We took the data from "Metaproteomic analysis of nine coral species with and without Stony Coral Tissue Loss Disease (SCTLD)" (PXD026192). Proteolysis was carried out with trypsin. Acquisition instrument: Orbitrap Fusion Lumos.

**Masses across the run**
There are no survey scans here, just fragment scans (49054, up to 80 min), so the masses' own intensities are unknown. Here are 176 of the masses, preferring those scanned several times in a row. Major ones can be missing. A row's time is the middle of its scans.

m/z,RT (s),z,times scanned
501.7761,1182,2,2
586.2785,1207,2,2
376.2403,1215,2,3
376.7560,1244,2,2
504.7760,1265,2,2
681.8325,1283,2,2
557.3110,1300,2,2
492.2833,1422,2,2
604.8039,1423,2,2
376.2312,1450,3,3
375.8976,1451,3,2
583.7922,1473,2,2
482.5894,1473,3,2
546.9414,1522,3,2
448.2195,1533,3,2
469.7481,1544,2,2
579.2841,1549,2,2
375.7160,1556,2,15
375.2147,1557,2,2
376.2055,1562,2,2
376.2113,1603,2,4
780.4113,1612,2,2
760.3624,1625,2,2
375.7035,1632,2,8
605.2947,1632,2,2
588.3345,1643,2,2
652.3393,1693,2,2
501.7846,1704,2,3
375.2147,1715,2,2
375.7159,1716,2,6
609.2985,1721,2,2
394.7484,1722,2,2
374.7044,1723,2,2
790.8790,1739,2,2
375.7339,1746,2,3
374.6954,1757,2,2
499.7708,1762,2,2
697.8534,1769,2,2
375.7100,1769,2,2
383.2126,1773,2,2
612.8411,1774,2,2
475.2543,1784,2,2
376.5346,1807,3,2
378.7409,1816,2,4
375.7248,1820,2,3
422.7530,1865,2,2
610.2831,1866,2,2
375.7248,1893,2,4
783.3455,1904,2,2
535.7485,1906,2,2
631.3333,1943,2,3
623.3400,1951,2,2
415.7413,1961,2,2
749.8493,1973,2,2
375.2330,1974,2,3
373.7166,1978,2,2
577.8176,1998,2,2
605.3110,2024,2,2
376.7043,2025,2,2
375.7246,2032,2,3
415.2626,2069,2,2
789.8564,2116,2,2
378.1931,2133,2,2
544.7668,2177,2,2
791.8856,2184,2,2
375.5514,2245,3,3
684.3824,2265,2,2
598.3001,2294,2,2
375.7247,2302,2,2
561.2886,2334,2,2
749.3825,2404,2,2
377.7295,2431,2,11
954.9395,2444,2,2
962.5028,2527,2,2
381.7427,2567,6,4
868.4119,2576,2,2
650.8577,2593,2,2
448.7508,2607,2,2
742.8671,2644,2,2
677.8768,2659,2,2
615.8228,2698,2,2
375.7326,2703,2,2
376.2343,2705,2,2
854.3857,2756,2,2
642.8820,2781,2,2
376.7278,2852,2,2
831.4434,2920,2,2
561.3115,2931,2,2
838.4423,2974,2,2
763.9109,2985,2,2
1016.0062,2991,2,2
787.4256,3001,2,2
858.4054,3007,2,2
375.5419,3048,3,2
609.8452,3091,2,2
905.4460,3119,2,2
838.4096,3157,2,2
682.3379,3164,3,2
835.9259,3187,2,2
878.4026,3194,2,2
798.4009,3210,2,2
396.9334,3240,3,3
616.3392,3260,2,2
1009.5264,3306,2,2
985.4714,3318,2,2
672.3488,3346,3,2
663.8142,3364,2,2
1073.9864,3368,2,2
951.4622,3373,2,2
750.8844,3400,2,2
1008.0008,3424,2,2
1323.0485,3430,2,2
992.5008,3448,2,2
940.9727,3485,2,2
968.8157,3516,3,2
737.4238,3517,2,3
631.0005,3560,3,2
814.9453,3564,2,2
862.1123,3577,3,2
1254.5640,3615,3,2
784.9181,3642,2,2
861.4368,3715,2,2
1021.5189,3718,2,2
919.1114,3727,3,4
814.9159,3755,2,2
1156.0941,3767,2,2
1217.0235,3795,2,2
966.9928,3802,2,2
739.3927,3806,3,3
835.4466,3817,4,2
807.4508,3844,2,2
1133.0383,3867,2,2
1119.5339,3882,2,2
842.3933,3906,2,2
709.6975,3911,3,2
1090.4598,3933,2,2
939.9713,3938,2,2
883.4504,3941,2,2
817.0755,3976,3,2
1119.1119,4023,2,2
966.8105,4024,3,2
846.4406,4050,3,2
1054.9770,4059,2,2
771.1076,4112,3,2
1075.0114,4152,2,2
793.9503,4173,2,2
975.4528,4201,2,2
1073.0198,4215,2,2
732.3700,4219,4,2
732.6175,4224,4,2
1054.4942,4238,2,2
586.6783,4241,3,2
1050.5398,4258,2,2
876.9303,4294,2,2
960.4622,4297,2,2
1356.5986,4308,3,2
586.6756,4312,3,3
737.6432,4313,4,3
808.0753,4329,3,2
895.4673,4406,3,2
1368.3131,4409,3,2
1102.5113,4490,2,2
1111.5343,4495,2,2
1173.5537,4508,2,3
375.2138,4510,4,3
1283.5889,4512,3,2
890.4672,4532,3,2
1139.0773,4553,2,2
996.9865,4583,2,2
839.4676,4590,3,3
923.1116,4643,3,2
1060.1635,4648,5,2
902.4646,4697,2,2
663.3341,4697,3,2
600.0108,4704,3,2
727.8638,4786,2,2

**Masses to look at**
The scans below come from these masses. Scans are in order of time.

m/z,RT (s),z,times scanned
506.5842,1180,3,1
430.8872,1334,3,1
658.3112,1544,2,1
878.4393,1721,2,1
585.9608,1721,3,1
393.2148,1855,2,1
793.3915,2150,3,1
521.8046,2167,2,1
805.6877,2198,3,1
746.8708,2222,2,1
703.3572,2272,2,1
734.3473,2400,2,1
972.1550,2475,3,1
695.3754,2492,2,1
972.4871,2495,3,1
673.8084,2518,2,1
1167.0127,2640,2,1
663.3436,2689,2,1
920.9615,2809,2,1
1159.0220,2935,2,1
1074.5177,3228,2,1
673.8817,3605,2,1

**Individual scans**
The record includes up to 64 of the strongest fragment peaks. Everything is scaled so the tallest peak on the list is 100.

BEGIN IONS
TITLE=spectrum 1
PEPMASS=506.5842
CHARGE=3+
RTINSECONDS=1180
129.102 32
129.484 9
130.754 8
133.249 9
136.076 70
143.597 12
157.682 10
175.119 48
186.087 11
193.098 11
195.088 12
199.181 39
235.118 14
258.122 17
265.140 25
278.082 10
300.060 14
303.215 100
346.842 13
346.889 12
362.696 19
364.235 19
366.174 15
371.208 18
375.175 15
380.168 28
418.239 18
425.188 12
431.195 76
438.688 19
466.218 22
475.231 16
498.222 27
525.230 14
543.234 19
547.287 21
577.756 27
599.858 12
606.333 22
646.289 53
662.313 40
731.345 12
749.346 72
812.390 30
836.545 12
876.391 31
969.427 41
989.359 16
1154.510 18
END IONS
Peak assignments: 303.215 (y(2)+), 431.195 (y(11)+++), 749.346 (y(6)+), 136.076 (Y immonium), 646.289 (y(11)++), 175.119 (y(1)+), 969.427 (y(8)+), 662.313 (y(5)+), 199.181 (a(2)+), 380.168 (internal-HGQG), 577.756 (y(10)++), 265.140 (y(4)-H2O++), 606.333 (b(6)+), 547.287 (y(4)+), 364.235 (b(3)+), 1154.510 (y(10)+), 418.239 (y(3)+), 366.174 (y(6)-H2O++), 375.175 (y(6)++), 143.597 (y(2)-NH3++), 195.088 (internal-HG), 731.345 (y(6)-H2O+), 186.087 (internal-GQ)
Match: IIHGQGYSDEDKR - 99%

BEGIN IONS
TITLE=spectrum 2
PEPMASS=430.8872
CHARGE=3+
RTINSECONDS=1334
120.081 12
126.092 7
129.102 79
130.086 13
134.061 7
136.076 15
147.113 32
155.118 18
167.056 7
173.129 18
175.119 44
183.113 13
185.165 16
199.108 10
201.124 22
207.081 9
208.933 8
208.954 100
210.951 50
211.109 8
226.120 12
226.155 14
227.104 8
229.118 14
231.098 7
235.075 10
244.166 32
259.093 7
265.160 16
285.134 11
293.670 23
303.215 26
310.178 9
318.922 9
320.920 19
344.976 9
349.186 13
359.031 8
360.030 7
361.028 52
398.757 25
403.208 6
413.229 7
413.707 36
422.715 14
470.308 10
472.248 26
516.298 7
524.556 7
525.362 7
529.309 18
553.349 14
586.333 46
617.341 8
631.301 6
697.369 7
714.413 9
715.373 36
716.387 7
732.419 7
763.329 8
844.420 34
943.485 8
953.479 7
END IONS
Peak assignments: 586.333 (y(5)+), 175.119 (y(1)+), 715.373 (y(6)+), 413.707 (y(7)-H2O++), 844.420 (y(7)+), 303.215 (y(2)+), 472.248 (y(8)++), 293.670 (y(5)++), 529.309 (y(4)+), 265.160 (y(4)++), 422.715 (y(7)++), 349.186 (y(6)-H2O++), 235.075 (b(2)+), 207.081 (a(2)+), 943.485 (y(8)+), 697.369 (y(6)-H2O+)
Match: M(ox)SLVEEGPEKR - 90%

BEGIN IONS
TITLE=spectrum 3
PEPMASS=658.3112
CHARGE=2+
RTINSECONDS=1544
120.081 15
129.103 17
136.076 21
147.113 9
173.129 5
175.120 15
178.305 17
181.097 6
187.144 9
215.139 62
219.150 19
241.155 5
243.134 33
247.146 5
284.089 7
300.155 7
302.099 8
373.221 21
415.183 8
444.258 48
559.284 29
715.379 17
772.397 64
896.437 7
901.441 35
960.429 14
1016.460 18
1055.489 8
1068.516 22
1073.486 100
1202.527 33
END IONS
Peak assignments: 1073.486 (y(11)+), 772.397 (y(8)+), 215.139 (a(2)+), 444.258 (y(4)+), 901.441 (y(9)+), 243.134 (b(2)+), 1202.527 (y(12)+), 559.284 (y(5)+), 373.221 (y(3)+), 1016.460 (y(10)+), 715.379 (y(7)+), 175.120 (y(1)+), 1055.489 (y(11)-H2O+), 415.183 (b(4)+), 302.099 (internal-EGD), 284.089 (internal-EGD-H2O), 300.155 (b(3)+)
Match: IEGDEGGVDAPTR - 99%

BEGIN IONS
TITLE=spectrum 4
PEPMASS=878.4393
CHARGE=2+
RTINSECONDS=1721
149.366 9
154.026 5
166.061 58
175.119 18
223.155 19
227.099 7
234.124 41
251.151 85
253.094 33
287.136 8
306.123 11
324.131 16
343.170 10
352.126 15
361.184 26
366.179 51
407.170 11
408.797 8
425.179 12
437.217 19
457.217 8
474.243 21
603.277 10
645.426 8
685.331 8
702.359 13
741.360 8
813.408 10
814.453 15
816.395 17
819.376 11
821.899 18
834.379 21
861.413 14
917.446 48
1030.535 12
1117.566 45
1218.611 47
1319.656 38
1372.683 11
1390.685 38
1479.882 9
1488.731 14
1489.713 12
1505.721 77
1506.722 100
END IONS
Peak assignments: 1506.722 (y(14)+ M+1), 251.151 (b(2)+), 1505.721 (y(14)+), 366.179 (b(3)+), 917.446 (y(8)+), 1218.611 (y(11)+), 1117.566 (y(10)+), 1319.656 (y(12)+), 1390.685 (y(13)+), 253.094 (internal-HD), 474.243 (y(4)+), 223.155 (a(2)+), 437.217 (b(4)+), 821.899 (y(15)++), 175.119 (y(1)+), 816.395 (y(7)+), 324.131 (internal-HDA), 702.359 (y(6)+), 425.179 (internal-HDAT), 1030.535 (y(9)+), 1372.683 (y(13)-H2O+), 343.170 (y(3)-NH3+), 603.277 (y(5)+), 457.217 (y(4)-NH3+), 685.331 (y(6)-NH3+)
Match: IHDATTSITNVENANR - 99%

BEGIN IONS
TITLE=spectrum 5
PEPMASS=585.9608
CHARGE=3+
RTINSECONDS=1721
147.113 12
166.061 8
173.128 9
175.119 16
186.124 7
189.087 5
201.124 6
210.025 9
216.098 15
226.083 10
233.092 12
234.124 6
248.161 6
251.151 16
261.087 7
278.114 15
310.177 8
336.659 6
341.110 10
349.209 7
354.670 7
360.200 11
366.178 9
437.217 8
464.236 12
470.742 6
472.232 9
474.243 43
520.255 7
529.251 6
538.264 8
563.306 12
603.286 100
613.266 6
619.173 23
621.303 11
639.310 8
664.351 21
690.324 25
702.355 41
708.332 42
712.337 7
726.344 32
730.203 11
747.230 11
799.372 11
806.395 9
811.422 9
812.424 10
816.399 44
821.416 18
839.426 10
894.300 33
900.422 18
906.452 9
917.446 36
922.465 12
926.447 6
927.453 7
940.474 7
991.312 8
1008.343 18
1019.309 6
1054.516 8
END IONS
Same neutral mass as scan 4, at another charge and at about the same time. The peaks in common include that scan's b(3)+, b(4)+, y(1)+, y(4)+, y(5)+, y(6)+, y(7)+ and y(8)+.
Peak assignments: 603.286 (y(5)+), 816.399 (y(7)+), 474.243 (y(4)+), 708.332 (b(7)-H2O+), 702.355 (y(6)+), 917.446 (y(8)+), 726.344 (b(7)+), 690.324 (b(13)-NH3++), 821.416 (b(8)-H2O+), 900.422 (y(8)-NH3+), 251.151 (b(2)+), 175.119 (y(1)+), 216.098 (internal-TN), 464.236 (y(13)+++), 922.465 (b(9)-H2O+), 799.372 (y(7)-NH3+), 621.303 (b(6)-H2O+), 360.200 (y(3)+), 839.426 (b(8)+), 173.128 (internal-SI-CO), 366.178 (b(3)+), 538.264 (b(5)+), 639.310 (b(6)+), 1054.516 (b(10)+), 437.217 (b(4)+), 520.255 (b(5)-H2O+), 940.474 (b(9)+), 354.670 (b(7)-H2O++), 470.742 (b(9)++), 201.124 (internal-SI), 189.087 (internal-TS)
Match: IHDATTSITNVENANR - 99%

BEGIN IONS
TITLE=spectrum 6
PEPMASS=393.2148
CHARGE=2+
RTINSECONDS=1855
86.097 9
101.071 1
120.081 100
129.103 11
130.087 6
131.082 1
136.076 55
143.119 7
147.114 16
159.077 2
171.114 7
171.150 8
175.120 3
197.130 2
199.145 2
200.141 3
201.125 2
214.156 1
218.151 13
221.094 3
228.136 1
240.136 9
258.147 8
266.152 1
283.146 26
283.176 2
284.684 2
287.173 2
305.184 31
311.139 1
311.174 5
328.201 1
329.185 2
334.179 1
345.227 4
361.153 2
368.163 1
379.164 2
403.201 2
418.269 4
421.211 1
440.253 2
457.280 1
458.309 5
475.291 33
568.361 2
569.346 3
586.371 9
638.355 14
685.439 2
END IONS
Peak assignments: 120.081 (F immonium), 136.076 (Y immonium), 475.291 (y(5)+), 305.184 (y(3)+), 283.146 (a(2)+), 147.114 (y(1)+), 638.355 (y(6)+), 218.151 (y(2)+), 129.103 (y(1)-H2O+), 240.136 (internal-GLS-H2O), 86.097 (L/I immonium), 258.147 (internal-GLS), 171.114 (internal-GL), 143.119 (internal-GL-CO), 130.087 (y(1)-NH3+), 418.269 (y(4)+), 200.141 (y(2)-H2O+), 221.094 (internal-YG), 287.173 (y(3)-H2O+), 159.077 (internal-SA), 329.185 (internal-GLSA), 201.125 (y(2)-NH3+), 457.280 (y(5)-H2O+), 421.211 (internal-YGLS), 334.179 (internal-YGL), 311.139 (b(2)+), 131.082 (internal-SA-CO), 368.163 (b(3)+)
Match: FYGLSAK - 99%

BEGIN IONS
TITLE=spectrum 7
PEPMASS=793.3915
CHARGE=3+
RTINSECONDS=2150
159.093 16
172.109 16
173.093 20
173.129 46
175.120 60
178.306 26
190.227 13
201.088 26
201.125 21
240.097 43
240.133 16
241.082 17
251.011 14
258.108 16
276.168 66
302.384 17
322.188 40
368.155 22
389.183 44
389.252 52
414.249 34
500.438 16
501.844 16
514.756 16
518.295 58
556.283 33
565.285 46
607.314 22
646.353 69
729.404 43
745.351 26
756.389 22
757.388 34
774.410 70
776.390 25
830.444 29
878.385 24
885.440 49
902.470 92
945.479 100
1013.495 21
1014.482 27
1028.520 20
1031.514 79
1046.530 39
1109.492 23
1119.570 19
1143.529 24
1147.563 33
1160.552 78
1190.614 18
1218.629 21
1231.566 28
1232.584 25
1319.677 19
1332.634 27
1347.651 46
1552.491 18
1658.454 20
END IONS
Peak assignments: 945.479 (b(9)+), 902.470 (y(7)+), 1031.514 (y(8)+), 1160.552 (y(9)+), 774.410 (y(6)+), 646.353 (y(5)+), 276.168 (y(2)+), 175.120 (y(1)+), 518.295 (y(4)+), 389.252 (y(3)+), 885.440 (y(7)-NH3+), 565.285 (b(11)-H2O++), 173.129 (a(2)+), 1347.651 (b(13)+), 240.097 (internal-EQ-H2O), 729.404 (b(7)+), 1046.530 (b(10)+), 757.388 (y(6)-NH3+), 414.249 (b(4)+), 1147.563 (b(11)+), 830.444 (b(8)+), 1014.482 (y(8)-NH3+), 1332.634 (y(11)+), 201.088 (internal-AE), 1143.529 (y(9)-NH3+), 756.389 (y(6)-H2O+), 201.125 (b(2)+), 1013.495 (y(8)-H2O+), 1218.629 (b(12)+), 1028.520 (b(10)-H2O+), 173.093 (internal-AT), 1190.614 (a(12)+), 514.756 (b(10)-H2O++), 240.133 (b(3)-H2O+), 258.108 (internal-EQ)
Match: SLGRPFATDTTAEEQQQEITR - 99%

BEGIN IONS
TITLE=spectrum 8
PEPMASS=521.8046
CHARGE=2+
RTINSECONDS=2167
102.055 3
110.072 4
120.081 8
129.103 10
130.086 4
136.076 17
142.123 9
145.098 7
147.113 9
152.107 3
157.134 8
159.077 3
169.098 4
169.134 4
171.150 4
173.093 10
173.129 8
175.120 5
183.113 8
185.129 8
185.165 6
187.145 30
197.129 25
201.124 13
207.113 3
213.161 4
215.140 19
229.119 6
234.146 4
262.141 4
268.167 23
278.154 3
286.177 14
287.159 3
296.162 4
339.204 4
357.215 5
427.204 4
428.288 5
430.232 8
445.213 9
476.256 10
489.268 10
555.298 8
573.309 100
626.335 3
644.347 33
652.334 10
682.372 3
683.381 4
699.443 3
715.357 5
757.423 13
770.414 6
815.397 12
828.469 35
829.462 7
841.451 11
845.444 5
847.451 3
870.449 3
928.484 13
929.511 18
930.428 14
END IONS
Peak assignments: 573.309 (y(5)+), 828.469 (y(8)+), 644.347 (y(6)+), 187.145 (a(2)+), 197.129 (b(2)-H2O+), 268.167 (b(3)-H2O+), 215.140 (b(2)+), 929.511 (y(9)+), 286.177 (b(3)+), 476.256 (y(4)+), 129.103 (y(1)-H2O+), 173.093 (internal-TA), 147.113 (y(1)+), 555.298 (y(5)-H2O+), 157.134 (internal-AL-CO), 185.129 (internal-AL), 145.098 (internal-TA-CO), 357.215 (internal-TALA), 296.162 (internal-PPT), 130.086 (y(1)-NH3+), 169.098 (internal-AP), 427.204 (internal-PPTM), 287.159 (y(5)++), 278.154 (y(2)+), 626.335 (y(6)-H2O+)
Match: ITALAPPTMK - 99%

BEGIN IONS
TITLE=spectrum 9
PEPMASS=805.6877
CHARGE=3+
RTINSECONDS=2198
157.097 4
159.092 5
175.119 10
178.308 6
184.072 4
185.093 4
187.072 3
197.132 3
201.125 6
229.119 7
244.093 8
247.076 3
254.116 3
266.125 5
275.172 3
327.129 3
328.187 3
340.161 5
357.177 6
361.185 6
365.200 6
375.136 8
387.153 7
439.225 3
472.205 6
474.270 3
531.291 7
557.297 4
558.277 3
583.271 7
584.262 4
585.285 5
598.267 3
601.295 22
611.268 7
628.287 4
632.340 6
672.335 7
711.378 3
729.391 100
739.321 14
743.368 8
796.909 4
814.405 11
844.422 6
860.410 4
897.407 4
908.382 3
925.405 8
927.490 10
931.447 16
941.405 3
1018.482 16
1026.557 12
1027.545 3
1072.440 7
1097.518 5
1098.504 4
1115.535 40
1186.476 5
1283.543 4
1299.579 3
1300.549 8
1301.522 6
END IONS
Peak assignments: no assignments
Match: no confident match

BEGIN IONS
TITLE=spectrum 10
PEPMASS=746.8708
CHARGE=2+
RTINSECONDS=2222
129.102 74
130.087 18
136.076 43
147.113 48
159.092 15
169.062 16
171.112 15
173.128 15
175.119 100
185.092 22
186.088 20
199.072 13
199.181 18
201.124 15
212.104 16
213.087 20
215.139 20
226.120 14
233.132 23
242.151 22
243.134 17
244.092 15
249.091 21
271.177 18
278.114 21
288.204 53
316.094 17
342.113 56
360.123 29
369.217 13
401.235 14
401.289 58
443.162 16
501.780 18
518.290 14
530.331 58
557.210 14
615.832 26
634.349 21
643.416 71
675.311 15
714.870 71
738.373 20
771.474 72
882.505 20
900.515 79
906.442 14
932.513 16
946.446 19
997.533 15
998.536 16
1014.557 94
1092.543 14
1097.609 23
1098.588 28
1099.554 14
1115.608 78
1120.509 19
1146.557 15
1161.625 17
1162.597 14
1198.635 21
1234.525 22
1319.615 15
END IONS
Peak assignments: 175.119 (y(1)+), 1014.557 (y(8)+), 900.515 (y(7)+), 1115.608 (y(9)+), 771.474 (y(6)+), 714.870 (p-CH4SO++), 643.416 (y(5)+), 401.289 (y(3)+), 530.331 (y(4)+), 288.204 (y(2)+), 360.123 (b(3)-H2O+), 1098.588 (y(9)-NH3+), 242.151 (internal-QL), 249.091 (internal-TM(ox)), 882.505 (y(7)-H2O+), 213.087 (b(2)-H2O+), 215.139 (internal-LE-CO), 271.177 (y(2)-NH3+), 243.134 (internal-LE), 998.536 (y(8)-NH3+ M+1), 997.533 (y(8)-NH3+), 244.092 (internal-NE)
Match: ETM(ox)TNEQLEIIR - 99%

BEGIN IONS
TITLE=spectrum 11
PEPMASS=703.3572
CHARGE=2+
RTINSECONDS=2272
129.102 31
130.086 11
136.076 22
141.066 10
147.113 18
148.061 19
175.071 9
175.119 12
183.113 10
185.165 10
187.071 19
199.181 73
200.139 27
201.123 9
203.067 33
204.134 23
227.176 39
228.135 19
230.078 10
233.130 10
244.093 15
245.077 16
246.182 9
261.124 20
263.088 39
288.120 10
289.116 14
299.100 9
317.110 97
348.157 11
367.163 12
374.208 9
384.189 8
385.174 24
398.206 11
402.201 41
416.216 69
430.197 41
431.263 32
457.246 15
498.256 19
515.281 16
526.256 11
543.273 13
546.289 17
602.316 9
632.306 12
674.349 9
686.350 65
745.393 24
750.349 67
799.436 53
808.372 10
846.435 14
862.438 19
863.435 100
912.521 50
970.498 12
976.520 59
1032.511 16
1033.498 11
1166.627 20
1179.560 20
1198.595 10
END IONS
Peak assignments: 863.435 (y(8)+), 317.110 (b(3)+), 750.349 (y(7)+), 686.350 (y(7)-CH4SO+), 976.520 (y(9)+), 799.436 (y(8)-CH4SO+), 912.521 (y(9)-CH4SO+), 402.201 (a(4)+), 430.197 (b(4)+), 203.067 (b(2)+), 431.263 (y(4)+), 129.102 (y(1)-H2O+), 147.113 (y(1)+), 546.289 (y(5)+), 515.281 (a(5)+), 289.116 (a(3)+), 543.273 (b(5)+), 367.163 (y(7)-NH3++), 526.256 (b(5)-NH3+), 130.086 (y(1)-NH3+), 299.100 (b(3)-H2O+), 246.182 (y(2)+), 175.071 (a(2)+), 602.316 (y(11)++)
Match: SDNILLGM(ox)DGQVK - 99%

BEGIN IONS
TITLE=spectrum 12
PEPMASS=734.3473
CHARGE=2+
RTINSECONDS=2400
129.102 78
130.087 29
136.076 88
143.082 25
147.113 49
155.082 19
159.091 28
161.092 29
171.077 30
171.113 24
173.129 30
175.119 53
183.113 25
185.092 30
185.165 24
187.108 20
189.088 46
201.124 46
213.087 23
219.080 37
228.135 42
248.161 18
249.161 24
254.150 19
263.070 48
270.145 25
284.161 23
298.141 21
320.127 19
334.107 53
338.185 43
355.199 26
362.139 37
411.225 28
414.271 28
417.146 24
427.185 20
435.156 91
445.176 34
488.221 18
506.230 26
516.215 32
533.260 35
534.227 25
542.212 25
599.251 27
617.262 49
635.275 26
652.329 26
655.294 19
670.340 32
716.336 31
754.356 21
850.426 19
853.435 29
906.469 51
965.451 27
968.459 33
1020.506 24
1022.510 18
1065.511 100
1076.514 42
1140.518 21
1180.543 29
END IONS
Peak assignments: 1065.511 (y(9)+), 136.076 (Y immonium), 129.102 (y(1)-H2O+), 147.113 (y(1)+), 189.088 (b(2)+), 533.260 (y(9)++), 968.459 (y(8)+), 171.077 (b(2)-H2O+), 853.435 (y(7)+), 130.087 (y(1)-NH3+), 1180.543 (y(10)+), 161.092 (a(2)+), 411.225 (y(3)+), 542.212 (internal-PDVDD), 270.145 (b(3)-H2O+), 754.356 (y(6)+), 427.185 (internal-VDPD), 655.294 (internal-PDVDDL), 248.161 (y(2)+)
Match: STVDPDVDDLYTK - 99%

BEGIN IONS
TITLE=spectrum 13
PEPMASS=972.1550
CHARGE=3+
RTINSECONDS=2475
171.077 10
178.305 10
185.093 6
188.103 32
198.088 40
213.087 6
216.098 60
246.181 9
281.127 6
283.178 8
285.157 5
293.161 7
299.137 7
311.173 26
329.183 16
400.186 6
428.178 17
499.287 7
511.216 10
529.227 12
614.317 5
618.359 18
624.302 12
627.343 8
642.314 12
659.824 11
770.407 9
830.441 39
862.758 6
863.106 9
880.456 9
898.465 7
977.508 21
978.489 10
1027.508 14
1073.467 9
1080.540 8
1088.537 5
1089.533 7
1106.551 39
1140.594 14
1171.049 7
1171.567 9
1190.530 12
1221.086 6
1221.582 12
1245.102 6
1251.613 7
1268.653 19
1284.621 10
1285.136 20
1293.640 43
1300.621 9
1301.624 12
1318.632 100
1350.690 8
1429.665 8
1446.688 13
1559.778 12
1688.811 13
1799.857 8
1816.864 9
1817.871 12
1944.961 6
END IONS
Peak assignments: 1318.632 (y(11)+), 216.098 (b(2)+), 1293.640 (y(22)++), 198.088 (b(2)-H2O+), 1106.551 (y(9)+), 830.441 (y(7)+), 188.103 (a(2)+), 311.173 (b(3)-H2O+), 977.508 (y(8)+), 1285.136 (y(22)-NH3++), 618.359 (y(5)+), 428.178 (internal-PSNE), 329.183 (b(3)+), 1688.811 (y(14)+), 1446.688 (y(12)+), 529.227 (internal-PSNET), 1559.778 (y(13)+), 1301.624 (y(11)-H2O+ M+1), 642.314 (internal-PSNETL), 1221.582 (y(10)+), 1817.871 (y(15)+ M+1), 659.824 (y(11)++), 1284.621 (y(22)-H2O++), 1300.621 (y(11)-H2O+), 246.181 (y(2)+), 1816.864 (y(15)+), 1799.857 (y(15)-NH3+), 1429.665 (y(12)-NH3+), 299.137 (internal-PSN), 499.287 (internal-LKQE), 1089.533 (y(9)-NH3+), 185.093 (internal-PS), 1944.961 (y(16)+), 213.087 (internal-PD), 1245.102 (y(21)++), 281.127 (internal-PSN-H2O), 862.758 (y(22)+++), 1088.537 (y(9)-H2O+)
Match: NTLPSNETLKQELQPDEFPDRSEVK - 98%

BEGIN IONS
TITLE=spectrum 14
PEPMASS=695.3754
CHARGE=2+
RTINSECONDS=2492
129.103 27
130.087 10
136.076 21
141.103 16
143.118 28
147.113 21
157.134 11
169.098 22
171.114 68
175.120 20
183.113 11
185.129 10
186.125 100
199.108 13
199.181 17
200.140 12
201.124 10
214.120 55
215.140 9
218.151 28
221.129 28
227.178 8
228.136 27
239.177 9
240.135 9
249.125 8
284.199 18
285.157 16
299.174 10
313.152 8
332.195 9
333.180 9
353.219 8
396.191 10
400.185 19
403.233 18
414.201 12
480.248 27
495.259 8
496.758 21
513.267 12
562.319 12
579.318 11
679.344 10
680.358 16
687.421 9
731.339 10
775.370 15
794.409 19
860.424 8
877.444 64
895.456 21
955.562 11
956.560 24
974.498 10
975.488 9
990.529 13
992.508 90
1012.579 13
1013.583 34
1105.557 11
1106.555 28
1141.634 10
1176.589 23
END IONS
Peak assignments: 992.508 (y(9)+), 171.114 (b(2)+), 877.444 (y(8)-H2O+), 1106.555 (y(10)+), 143.118 (a(2)+), 218.151 (y(2)+), 129.103 (y(1)-H2O+), 480.248 (y(4)+), 147.113 (y(1)+), 895.456 (y(8)+), 496.758 (y(9)++), 794.409 (y(7)+), 284.199 (b(3)+), 680.358 (y(6)+), 414.201 (internal-PTNT), 200.140 (y(2)-H2O+), 513.267 (internal-PTNTV), 579.318 (y(5)+), 974.498 (y(9)-H2O+), 299.174 (internal-ALN), 130.087 (y(1)-NH3+), 201.124 (y(2)-NH3+), 333.180 (y(3)+), 975.488 (y(9)-NH3+), 313.152 (internal-NPT)
Match: VALNPTNTVFDAK - 99%

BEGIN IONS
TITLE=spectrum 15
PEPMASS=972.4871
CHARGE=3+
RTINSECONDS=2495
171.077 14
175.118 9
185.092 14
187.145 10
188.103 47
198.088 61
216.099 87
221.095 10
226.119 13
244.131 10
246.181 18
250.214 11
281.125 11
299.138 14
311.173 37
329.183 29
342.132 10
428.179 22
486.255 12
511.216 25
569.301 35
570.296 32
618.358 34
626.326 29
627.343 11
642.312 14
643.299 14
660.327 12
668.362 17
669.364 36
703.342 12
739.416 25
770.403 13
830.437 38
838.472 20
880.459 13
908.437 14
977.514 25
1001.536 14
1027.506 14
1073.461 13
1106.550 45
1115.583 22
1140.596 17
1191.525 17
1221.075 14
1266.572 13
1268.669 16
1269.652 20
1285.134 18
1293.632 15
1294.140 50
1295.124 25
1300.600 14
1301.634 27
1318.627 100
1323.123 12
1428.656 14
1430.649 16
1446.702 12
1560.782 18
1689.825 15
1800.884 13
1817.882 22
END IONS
Peak assignments: 1318.627 (y(11)+), 216.099 (b(2)+), 198.088 (b(2)-H2O+), 1294.140 (y(22)++), 188.103 (a(2)+), 1106.550 (y(9)+), 830.437 (y(7)+), 311.173 (b(3)-H2O+), 618.358 (y(5)+), 329.183 (b(3)+), 977.514 (y(8)+), 1817.882 (y(15)+), 428.179 (internal-PSNE), 1560.782 (y(13)+), 1285.134 (y(22)-H2O++), 246.181 (y(2)+), 1430.649 (y(12)-NH3+), 1689.825 (y(14)+), 185.092 (internal-PS), 1300.600 (y(11)-H2O+), 299.138 (internal-PSN), 642.312 (internal-PSNETL), 281.125 (internal-PSN-H2O), 342.132 (internal-Q(deam)PD)
Match: NTLPSNETLKQELQ(deam)PDEFPDRSEVK - 40%; alternatively NTLPSNETLKQ(deam)ELQPDEFPDRSEVK - 25%; alternatively NTLPSNETLKQELQPDEFPDRSEVK with an M+1 precursor - 10%; alternatively NTLPSN(deam)ETLKQELQPDEFPDRSEVK - 5%; alternatively anything else - 20%

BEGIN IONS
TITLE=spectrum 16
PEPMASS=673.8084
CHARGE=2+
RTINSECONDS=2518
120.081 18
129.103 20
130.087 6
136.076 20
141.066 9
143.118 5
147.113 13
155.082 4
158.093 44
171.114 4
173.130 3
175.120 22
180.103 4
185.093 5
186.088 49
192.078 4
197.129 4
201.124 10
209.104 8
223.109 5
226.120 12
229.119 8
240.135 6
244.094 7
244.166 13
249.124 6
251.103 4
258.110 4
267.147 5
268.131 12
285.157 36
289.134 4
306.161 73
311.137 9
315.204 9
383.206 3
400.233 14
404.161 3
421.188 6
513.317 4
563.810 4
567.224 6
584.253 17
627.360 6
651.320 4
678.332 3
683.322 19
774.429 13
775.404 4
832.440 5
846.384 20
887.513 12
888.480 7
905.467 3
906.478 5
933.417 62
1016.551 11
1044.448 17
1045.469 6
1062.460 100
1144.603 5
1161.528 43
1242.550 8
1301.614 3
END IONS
Peak assignments: 1062.460 (y(8)+), 306.161 (y(2)+), 933.417 (y(7)+), 186.088 (b(2)+), 158.093 (a(2)+), 1161.528 (y(9)+), 285.157 (b(3)+), 175.120 (y(1)+), 846.384 (y(6)+), 136.076 (Y immonium), 683.322 (y(5)+), 1044.448 (y(8)-H2O+), 584.253 (y(4)+), 268.131 (b(3)-NH3+), 201.124 (internal-VE-CO), 229.119 (internal-VE), 421.188 (y(3)+), 567.224 (y(4)-NH3+), 143.118 (internal-AV-CO), 267.147 (b(3)-H2O+), 223.109 (internal-SY-CO), 289.134 (y(2)-NH3+), 171.114 (internal-AV), 251.103 (internal-SY), 404.161 (y(3)-NH3+)
Match: NAVESYVYDMR - 99%

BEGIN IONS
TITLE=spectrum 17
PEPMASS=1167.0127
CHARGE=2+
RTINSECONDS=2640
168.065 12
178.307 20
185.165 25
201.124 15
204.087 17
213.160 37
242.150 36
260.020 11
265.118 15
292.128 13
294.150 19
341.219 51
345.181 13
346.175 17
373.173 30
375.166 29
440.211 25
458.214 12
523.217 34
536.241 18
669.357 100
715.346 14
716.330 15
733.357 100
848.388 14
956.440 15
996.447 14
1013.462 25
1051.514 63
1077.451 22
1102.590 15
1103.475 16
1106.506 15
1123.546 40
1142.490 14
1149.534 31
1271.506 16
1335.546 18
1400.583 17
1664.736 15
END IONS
Peak assignments: 669.357 (y(6)-CH4SO+), 733.357 (y(6)+), 341.219 (b(3)+), 213.160 (b(2)+), 523.217 (y(4)+), 185.165 (a(2)+), 1013.462 (y(10)-CH4SO+), 1077.451 (y(10)+), 294.150 (y(2)+), 1335.546 (y(12)+), 1400.583 (y(13)-CH4SO+), 956.440 (y(9)-CH4SO+), 716.330 (y(6)-NH3+), 715.346 (y(6)-H2O+), 848.388 (y(7)+)
Match: VLQYTTYEEEGGDDPLNDM(ox)K - 90%

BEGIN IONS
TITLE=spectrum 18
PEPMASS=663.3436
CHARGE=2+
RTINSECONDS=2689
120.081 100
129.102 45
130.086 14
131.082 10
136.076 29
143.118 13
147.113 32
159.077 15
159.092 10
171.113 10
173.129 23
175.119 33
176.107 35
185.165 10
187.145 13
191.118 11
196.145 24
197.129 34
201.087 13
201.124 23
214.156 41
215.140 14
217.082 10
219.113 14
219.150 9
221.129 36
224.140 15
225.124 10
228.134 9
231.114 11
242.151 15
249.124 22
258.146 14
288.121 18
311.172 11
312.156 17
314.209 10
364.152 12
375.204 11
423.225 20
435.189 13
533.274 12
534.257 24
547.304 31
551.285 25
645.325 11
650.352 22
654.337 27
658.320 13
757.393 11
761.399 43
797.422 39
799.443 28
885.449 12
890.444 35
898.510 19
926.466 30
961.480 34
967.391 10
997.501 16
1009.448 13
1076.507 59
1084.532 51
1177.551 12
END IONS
Peak assignments: 120.081 (F immonium), 1084.532 (y(9)+), 129.102 (y(1)-H2O+), 214.156 (a(2)+), 797.422 (y(6)+), 147.113 (y(1)+), 926.466 (y(7)+), 654.337 (p-H2O++), 551.285 (y(4)+), 534.257 (y(4)-NH3+), 173.129 (internal-LS-CO), 201.124 (internal-LS), 650.352 (y(5)+), 423.225 (y(3)+), 288.121 (internal-SAE), 312.156 (b(3)-NH3+), 997.501 (y(8)+), 159.077 (internal-SA), 224.140 (b(2)-H2O+), 242.151 (b(2)+), 258.146 (y(2)-H2O+), 130.086 (y(1)-NH3+), 658.320 (b(6)-H2O+), 201.087 (internal-AE), 435.189 (internal-SAEF), 533.274 (y(4)-H2O+), 885.449 (b(8)-H2O+), 757.393 (b(7)-H2O+), 375.204 (internal-FVQ), 311.172 (b(3)-H2O+), 225.124 (b(2)-NH3+), 131.082 (internal-SA-CO), 228.134 (internal-VQ)
Match: QLSAEFVQFEK - 99%

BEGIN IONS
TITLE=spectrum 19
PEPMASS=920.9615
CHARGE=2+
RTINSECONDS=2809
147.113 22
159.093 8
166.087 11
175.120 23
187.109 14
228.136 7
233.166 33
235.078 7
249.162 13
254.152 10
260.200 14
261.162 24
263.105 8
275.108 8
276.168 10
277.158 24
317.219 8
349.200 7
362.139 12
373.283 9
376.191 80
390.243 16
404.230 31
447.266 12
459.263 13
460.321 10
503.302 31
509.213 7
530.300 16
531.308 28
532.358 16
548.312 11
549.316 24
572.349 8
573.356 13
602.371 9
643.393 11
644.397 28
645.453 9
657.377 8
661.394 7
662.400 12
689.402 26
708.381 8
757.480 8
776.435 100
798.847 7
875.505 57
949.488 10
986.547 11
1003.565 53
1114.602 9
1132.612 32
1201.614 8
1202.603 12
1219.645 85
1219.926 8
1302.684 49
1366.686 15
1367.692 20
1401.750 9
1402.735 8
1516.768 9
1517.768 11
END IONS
Peak assignments: 776.435 (y(7)+), 1219.645 (y(11)+), 376.191 (b(3)+), 875.505 (y(8)+), 1003.565 (y(9)+), 1302.684 (y(12)-CH4SO+), 233.166 (a(2)+), 1132.612 (y(10)+), 503.302 (y(4)+), 404.230 (y(3)+), 689.402 (y(6)+), 261.162 (b(2)+), 1367.692 (y(12)+ M+1), 1366.686 (y(12)+), 187.109 (internal-VS), 1202.603 (y(11)-NH3+), 986.547 (y(9)-NH3+), 1517.768 (y(14)-CH4SO+ M+1), 276.168 (y(2)+), 1401.750 (y(13)-CH4SO+), 602.371 (y(5)+), 1114.602 (y(10)-H2O+), 1516.768 (y(14)-CH4SO+), 263.105 (internal-FD), 228.136 (internal-QV), 235.078 (internal-M(ox)S), 509.213 (internal-FDVM(ox))
Match: LFDVM(ox)SEQVSSVVQSR(me) - 55%; alternatively anything else - 45%

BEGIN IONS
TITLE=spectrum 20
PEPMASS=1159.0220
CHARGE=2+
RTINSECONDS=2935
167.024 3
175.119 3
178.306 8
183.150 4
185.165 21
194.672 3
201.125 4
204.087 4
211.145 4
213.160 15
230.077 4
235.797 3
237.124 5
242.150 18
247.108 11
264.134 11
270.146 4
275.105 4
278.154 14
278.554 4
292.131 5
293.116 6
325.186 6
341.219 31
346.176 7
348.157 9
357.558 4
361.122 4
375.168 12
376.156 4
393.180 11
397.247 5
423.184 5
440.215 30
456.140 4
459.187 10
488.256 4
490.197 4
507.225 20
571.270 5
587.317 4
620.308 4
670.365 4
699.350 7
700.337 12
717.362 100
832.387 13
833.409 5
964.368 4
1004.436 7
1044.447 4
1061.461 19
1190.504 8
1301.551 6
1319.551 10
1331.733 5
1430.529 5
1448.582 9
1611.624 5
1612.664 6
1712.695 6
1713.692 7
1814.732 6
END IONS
Relative to scan 17, this peptide measures about 15.98 Da lighter. Shared peaks include scan 17's b(2)+ and b(3)+. Shifted by that mass: that scan's y(4)+ to 507.225, y(6)+ to 717.362, y(7)+ to 832.387, y(10)+ to 1061.461, y(12)+ to 1319.551.
Peak assignments: 717.362 (y(6)+), 341.219 (b(3)+), 440.215 (internal-DPLN), 185.165 (a(2)+), 507.225 (y(4)+), 1061.461 (y(10)+), 242.150 (internal-LQ), 213.160 (b(2)+), 278.154 (y(2)+), 832.387 (y(7)+), 375.168 (y(3)-H2O+), 700.337 (y(6)-NH3+), 393.180 (y(3)+), 264.134 (internal-QY-CO), 1319.551 (y(12)+), 1448.582 (y(13)+), 1190.504 (y(11)+), 1004.436 (y(9)+), 1713.692 (y(15)+ M+1), 699.350 (y(6)-H2O+), 325.186 (internal-PLN), 1712.695 (y(15)+), 293.116 (internal-YE), 292.131 (internal-QY), 211.145 (internal-PL), 490.197 (y(4)-NH3+), 620.308 (y(5)+), 275.105 (internal-YE-H2O), 587.317 (b(5)-H2O+), 230.077 (internal-ND), 376.156 (y(3)-NH3+), 183.150 (internal-PL-CO)
Match: VLQYTTYEEEGGDDPLNDMK - 90%

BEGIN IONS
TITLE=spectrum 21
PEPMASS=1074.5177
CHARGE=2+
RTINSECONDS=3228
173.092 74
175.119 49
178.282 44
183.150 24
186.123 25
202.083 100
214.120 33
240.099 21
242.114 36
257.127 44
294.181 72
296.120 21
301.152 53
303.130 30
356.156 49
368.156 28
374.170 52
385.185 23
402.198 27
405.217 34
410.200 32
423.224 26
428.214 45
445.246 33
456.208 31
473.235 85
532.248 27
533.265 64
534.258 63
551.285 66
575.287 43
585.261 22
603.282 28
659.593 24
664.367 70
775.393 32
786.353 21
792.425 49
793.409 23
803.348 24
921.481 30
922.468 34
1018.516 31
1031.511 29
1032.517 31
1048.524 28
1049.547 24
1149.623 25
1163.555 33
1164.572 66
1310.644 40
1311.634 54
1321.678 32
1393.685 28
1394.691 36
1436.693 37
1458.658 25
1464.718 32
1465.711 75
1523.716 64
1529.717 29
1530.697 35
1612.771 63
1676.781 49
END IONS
Peak assignments: 473.235 (b(5)+), 173.092 (b(2)+), 294.181 (y(2)+), 664.367 (y(5)+), 551.285 (y(4)+), 534.258 (y(4)-NH3+), 301.152 (internal-SNV), 374.170 (b(4)+), 792.425 (y(6)+), 356.156 (b(4)-H2O+), 1310.644 (y(10)+), 242.114 (b(3)-H2O+), 405.217 (y(3)-H2O+), 775.393 (y(6)-NH3+), 1464.718 (y(12)-CH4SO+), 456.208 (b(5)-NH3+), 1032.517 (y(8)-NH3+ M+1), 303.130 (internal-TSN), 1031.511 (y(8)-NH3+), 603.282 (b(6)-NH3+), 402.198 (internal-TSNV), 423.224 (y(3)+), 385.185 (internal-QQQ)
Match: ATSNVFAM(ox)FDQQQIQEFK - 90%

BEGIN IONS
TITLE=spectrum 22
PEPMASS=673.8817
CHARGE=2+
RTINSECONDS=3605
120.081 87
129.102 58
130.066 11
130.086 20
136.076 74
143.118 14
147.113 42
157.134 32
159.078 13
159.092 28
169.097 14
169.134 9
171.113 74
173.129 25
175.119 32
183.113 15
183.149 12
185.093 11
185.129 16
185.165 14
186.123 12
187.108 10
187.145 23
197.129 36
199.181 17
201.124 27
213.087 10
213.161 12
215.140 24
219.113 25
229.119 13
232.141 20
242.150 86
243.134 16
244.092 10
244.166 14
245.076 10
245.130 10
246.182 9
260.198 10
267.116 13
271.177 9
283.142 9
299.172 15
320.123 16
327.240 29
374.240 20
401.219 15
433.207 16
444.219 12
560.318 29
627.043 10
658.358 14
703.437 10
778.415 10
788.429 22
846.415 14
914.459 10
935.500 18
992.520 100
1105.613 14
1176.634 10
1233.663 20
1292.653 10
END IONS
Peak assignments: 992.520 (y(8)+), 120.081 (F immonium), 242.150 (b(3)+), 171.113 (b(2)+), 129.102 (y(1)-H2O+), 147.113 (y(1)+), 157.134 (internal-AL-CO), 560.318 (y(4)+), 159.092 (W immonium), 201.124 (internal-DL-CO), 788.429 (y(6)+), 374.240 (y(3)+), 130.086 (y(1)-NH3+), 1233.663 (y(11)+), 935.500 (y(7)+), 185.129 (internal-AL), 320.123 (internal-GFD), 433.207 (internal-LGFD), 299.172 (internal-GALG), 143.118 (a(2)+), 1105.613 (y(9)+), 229.119 (internal-DL), 1176.634 (y(10)+), 246.182 (y(2)+)
Match: IGALGFDLWQVK - 99%

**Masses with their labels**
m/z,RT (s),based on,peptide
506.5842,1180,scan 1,IIHGQGYSDEDKR
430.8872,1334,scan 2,M(ox)SLVEEGPEKR
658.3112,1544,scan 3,IEGDEGGVDAPTR
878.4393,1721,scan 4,IHDATTSITNVENANR
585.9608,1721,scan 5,IHDATTSITNVENANR
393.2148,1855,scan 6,FYGLSAK
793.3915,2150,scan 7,SLGRPFATDTTAEEQQQEITR
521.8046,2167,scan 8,ITALAPPTMK
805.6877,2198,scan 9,unknown
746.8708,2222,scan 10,ETM(ox)TNEQLEIIR
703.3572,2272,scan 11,SDNILLGM(ox)DGQVK
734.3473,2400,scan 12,STVDPDVDDLYTK
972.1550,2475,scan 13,NTLPSNETLKQELQPDEFPDRSEVK
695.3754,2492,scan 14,VALNPTNTVFDAK
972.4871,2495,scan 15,NTLPSNETLKQELQ(deam)PDEFPDRSEVK (modification uncertain)
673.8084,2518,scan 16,NAVESYVYDMR
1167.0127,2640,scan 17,VLQYTTYEEEGGDDPLNDM(ox)K
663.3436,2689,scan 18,QLSAEFVQFEK
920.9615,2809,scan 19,LFDVM(ox)SEQVSSVVQSR(me) (uncertain)
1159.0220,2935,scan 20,VLQYTTYEEEGGDDPLNDMK
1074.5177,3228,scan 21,ATSNVFAM(ox)FDQQQIQEFK
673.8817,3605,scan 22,IGALGFDLWQVK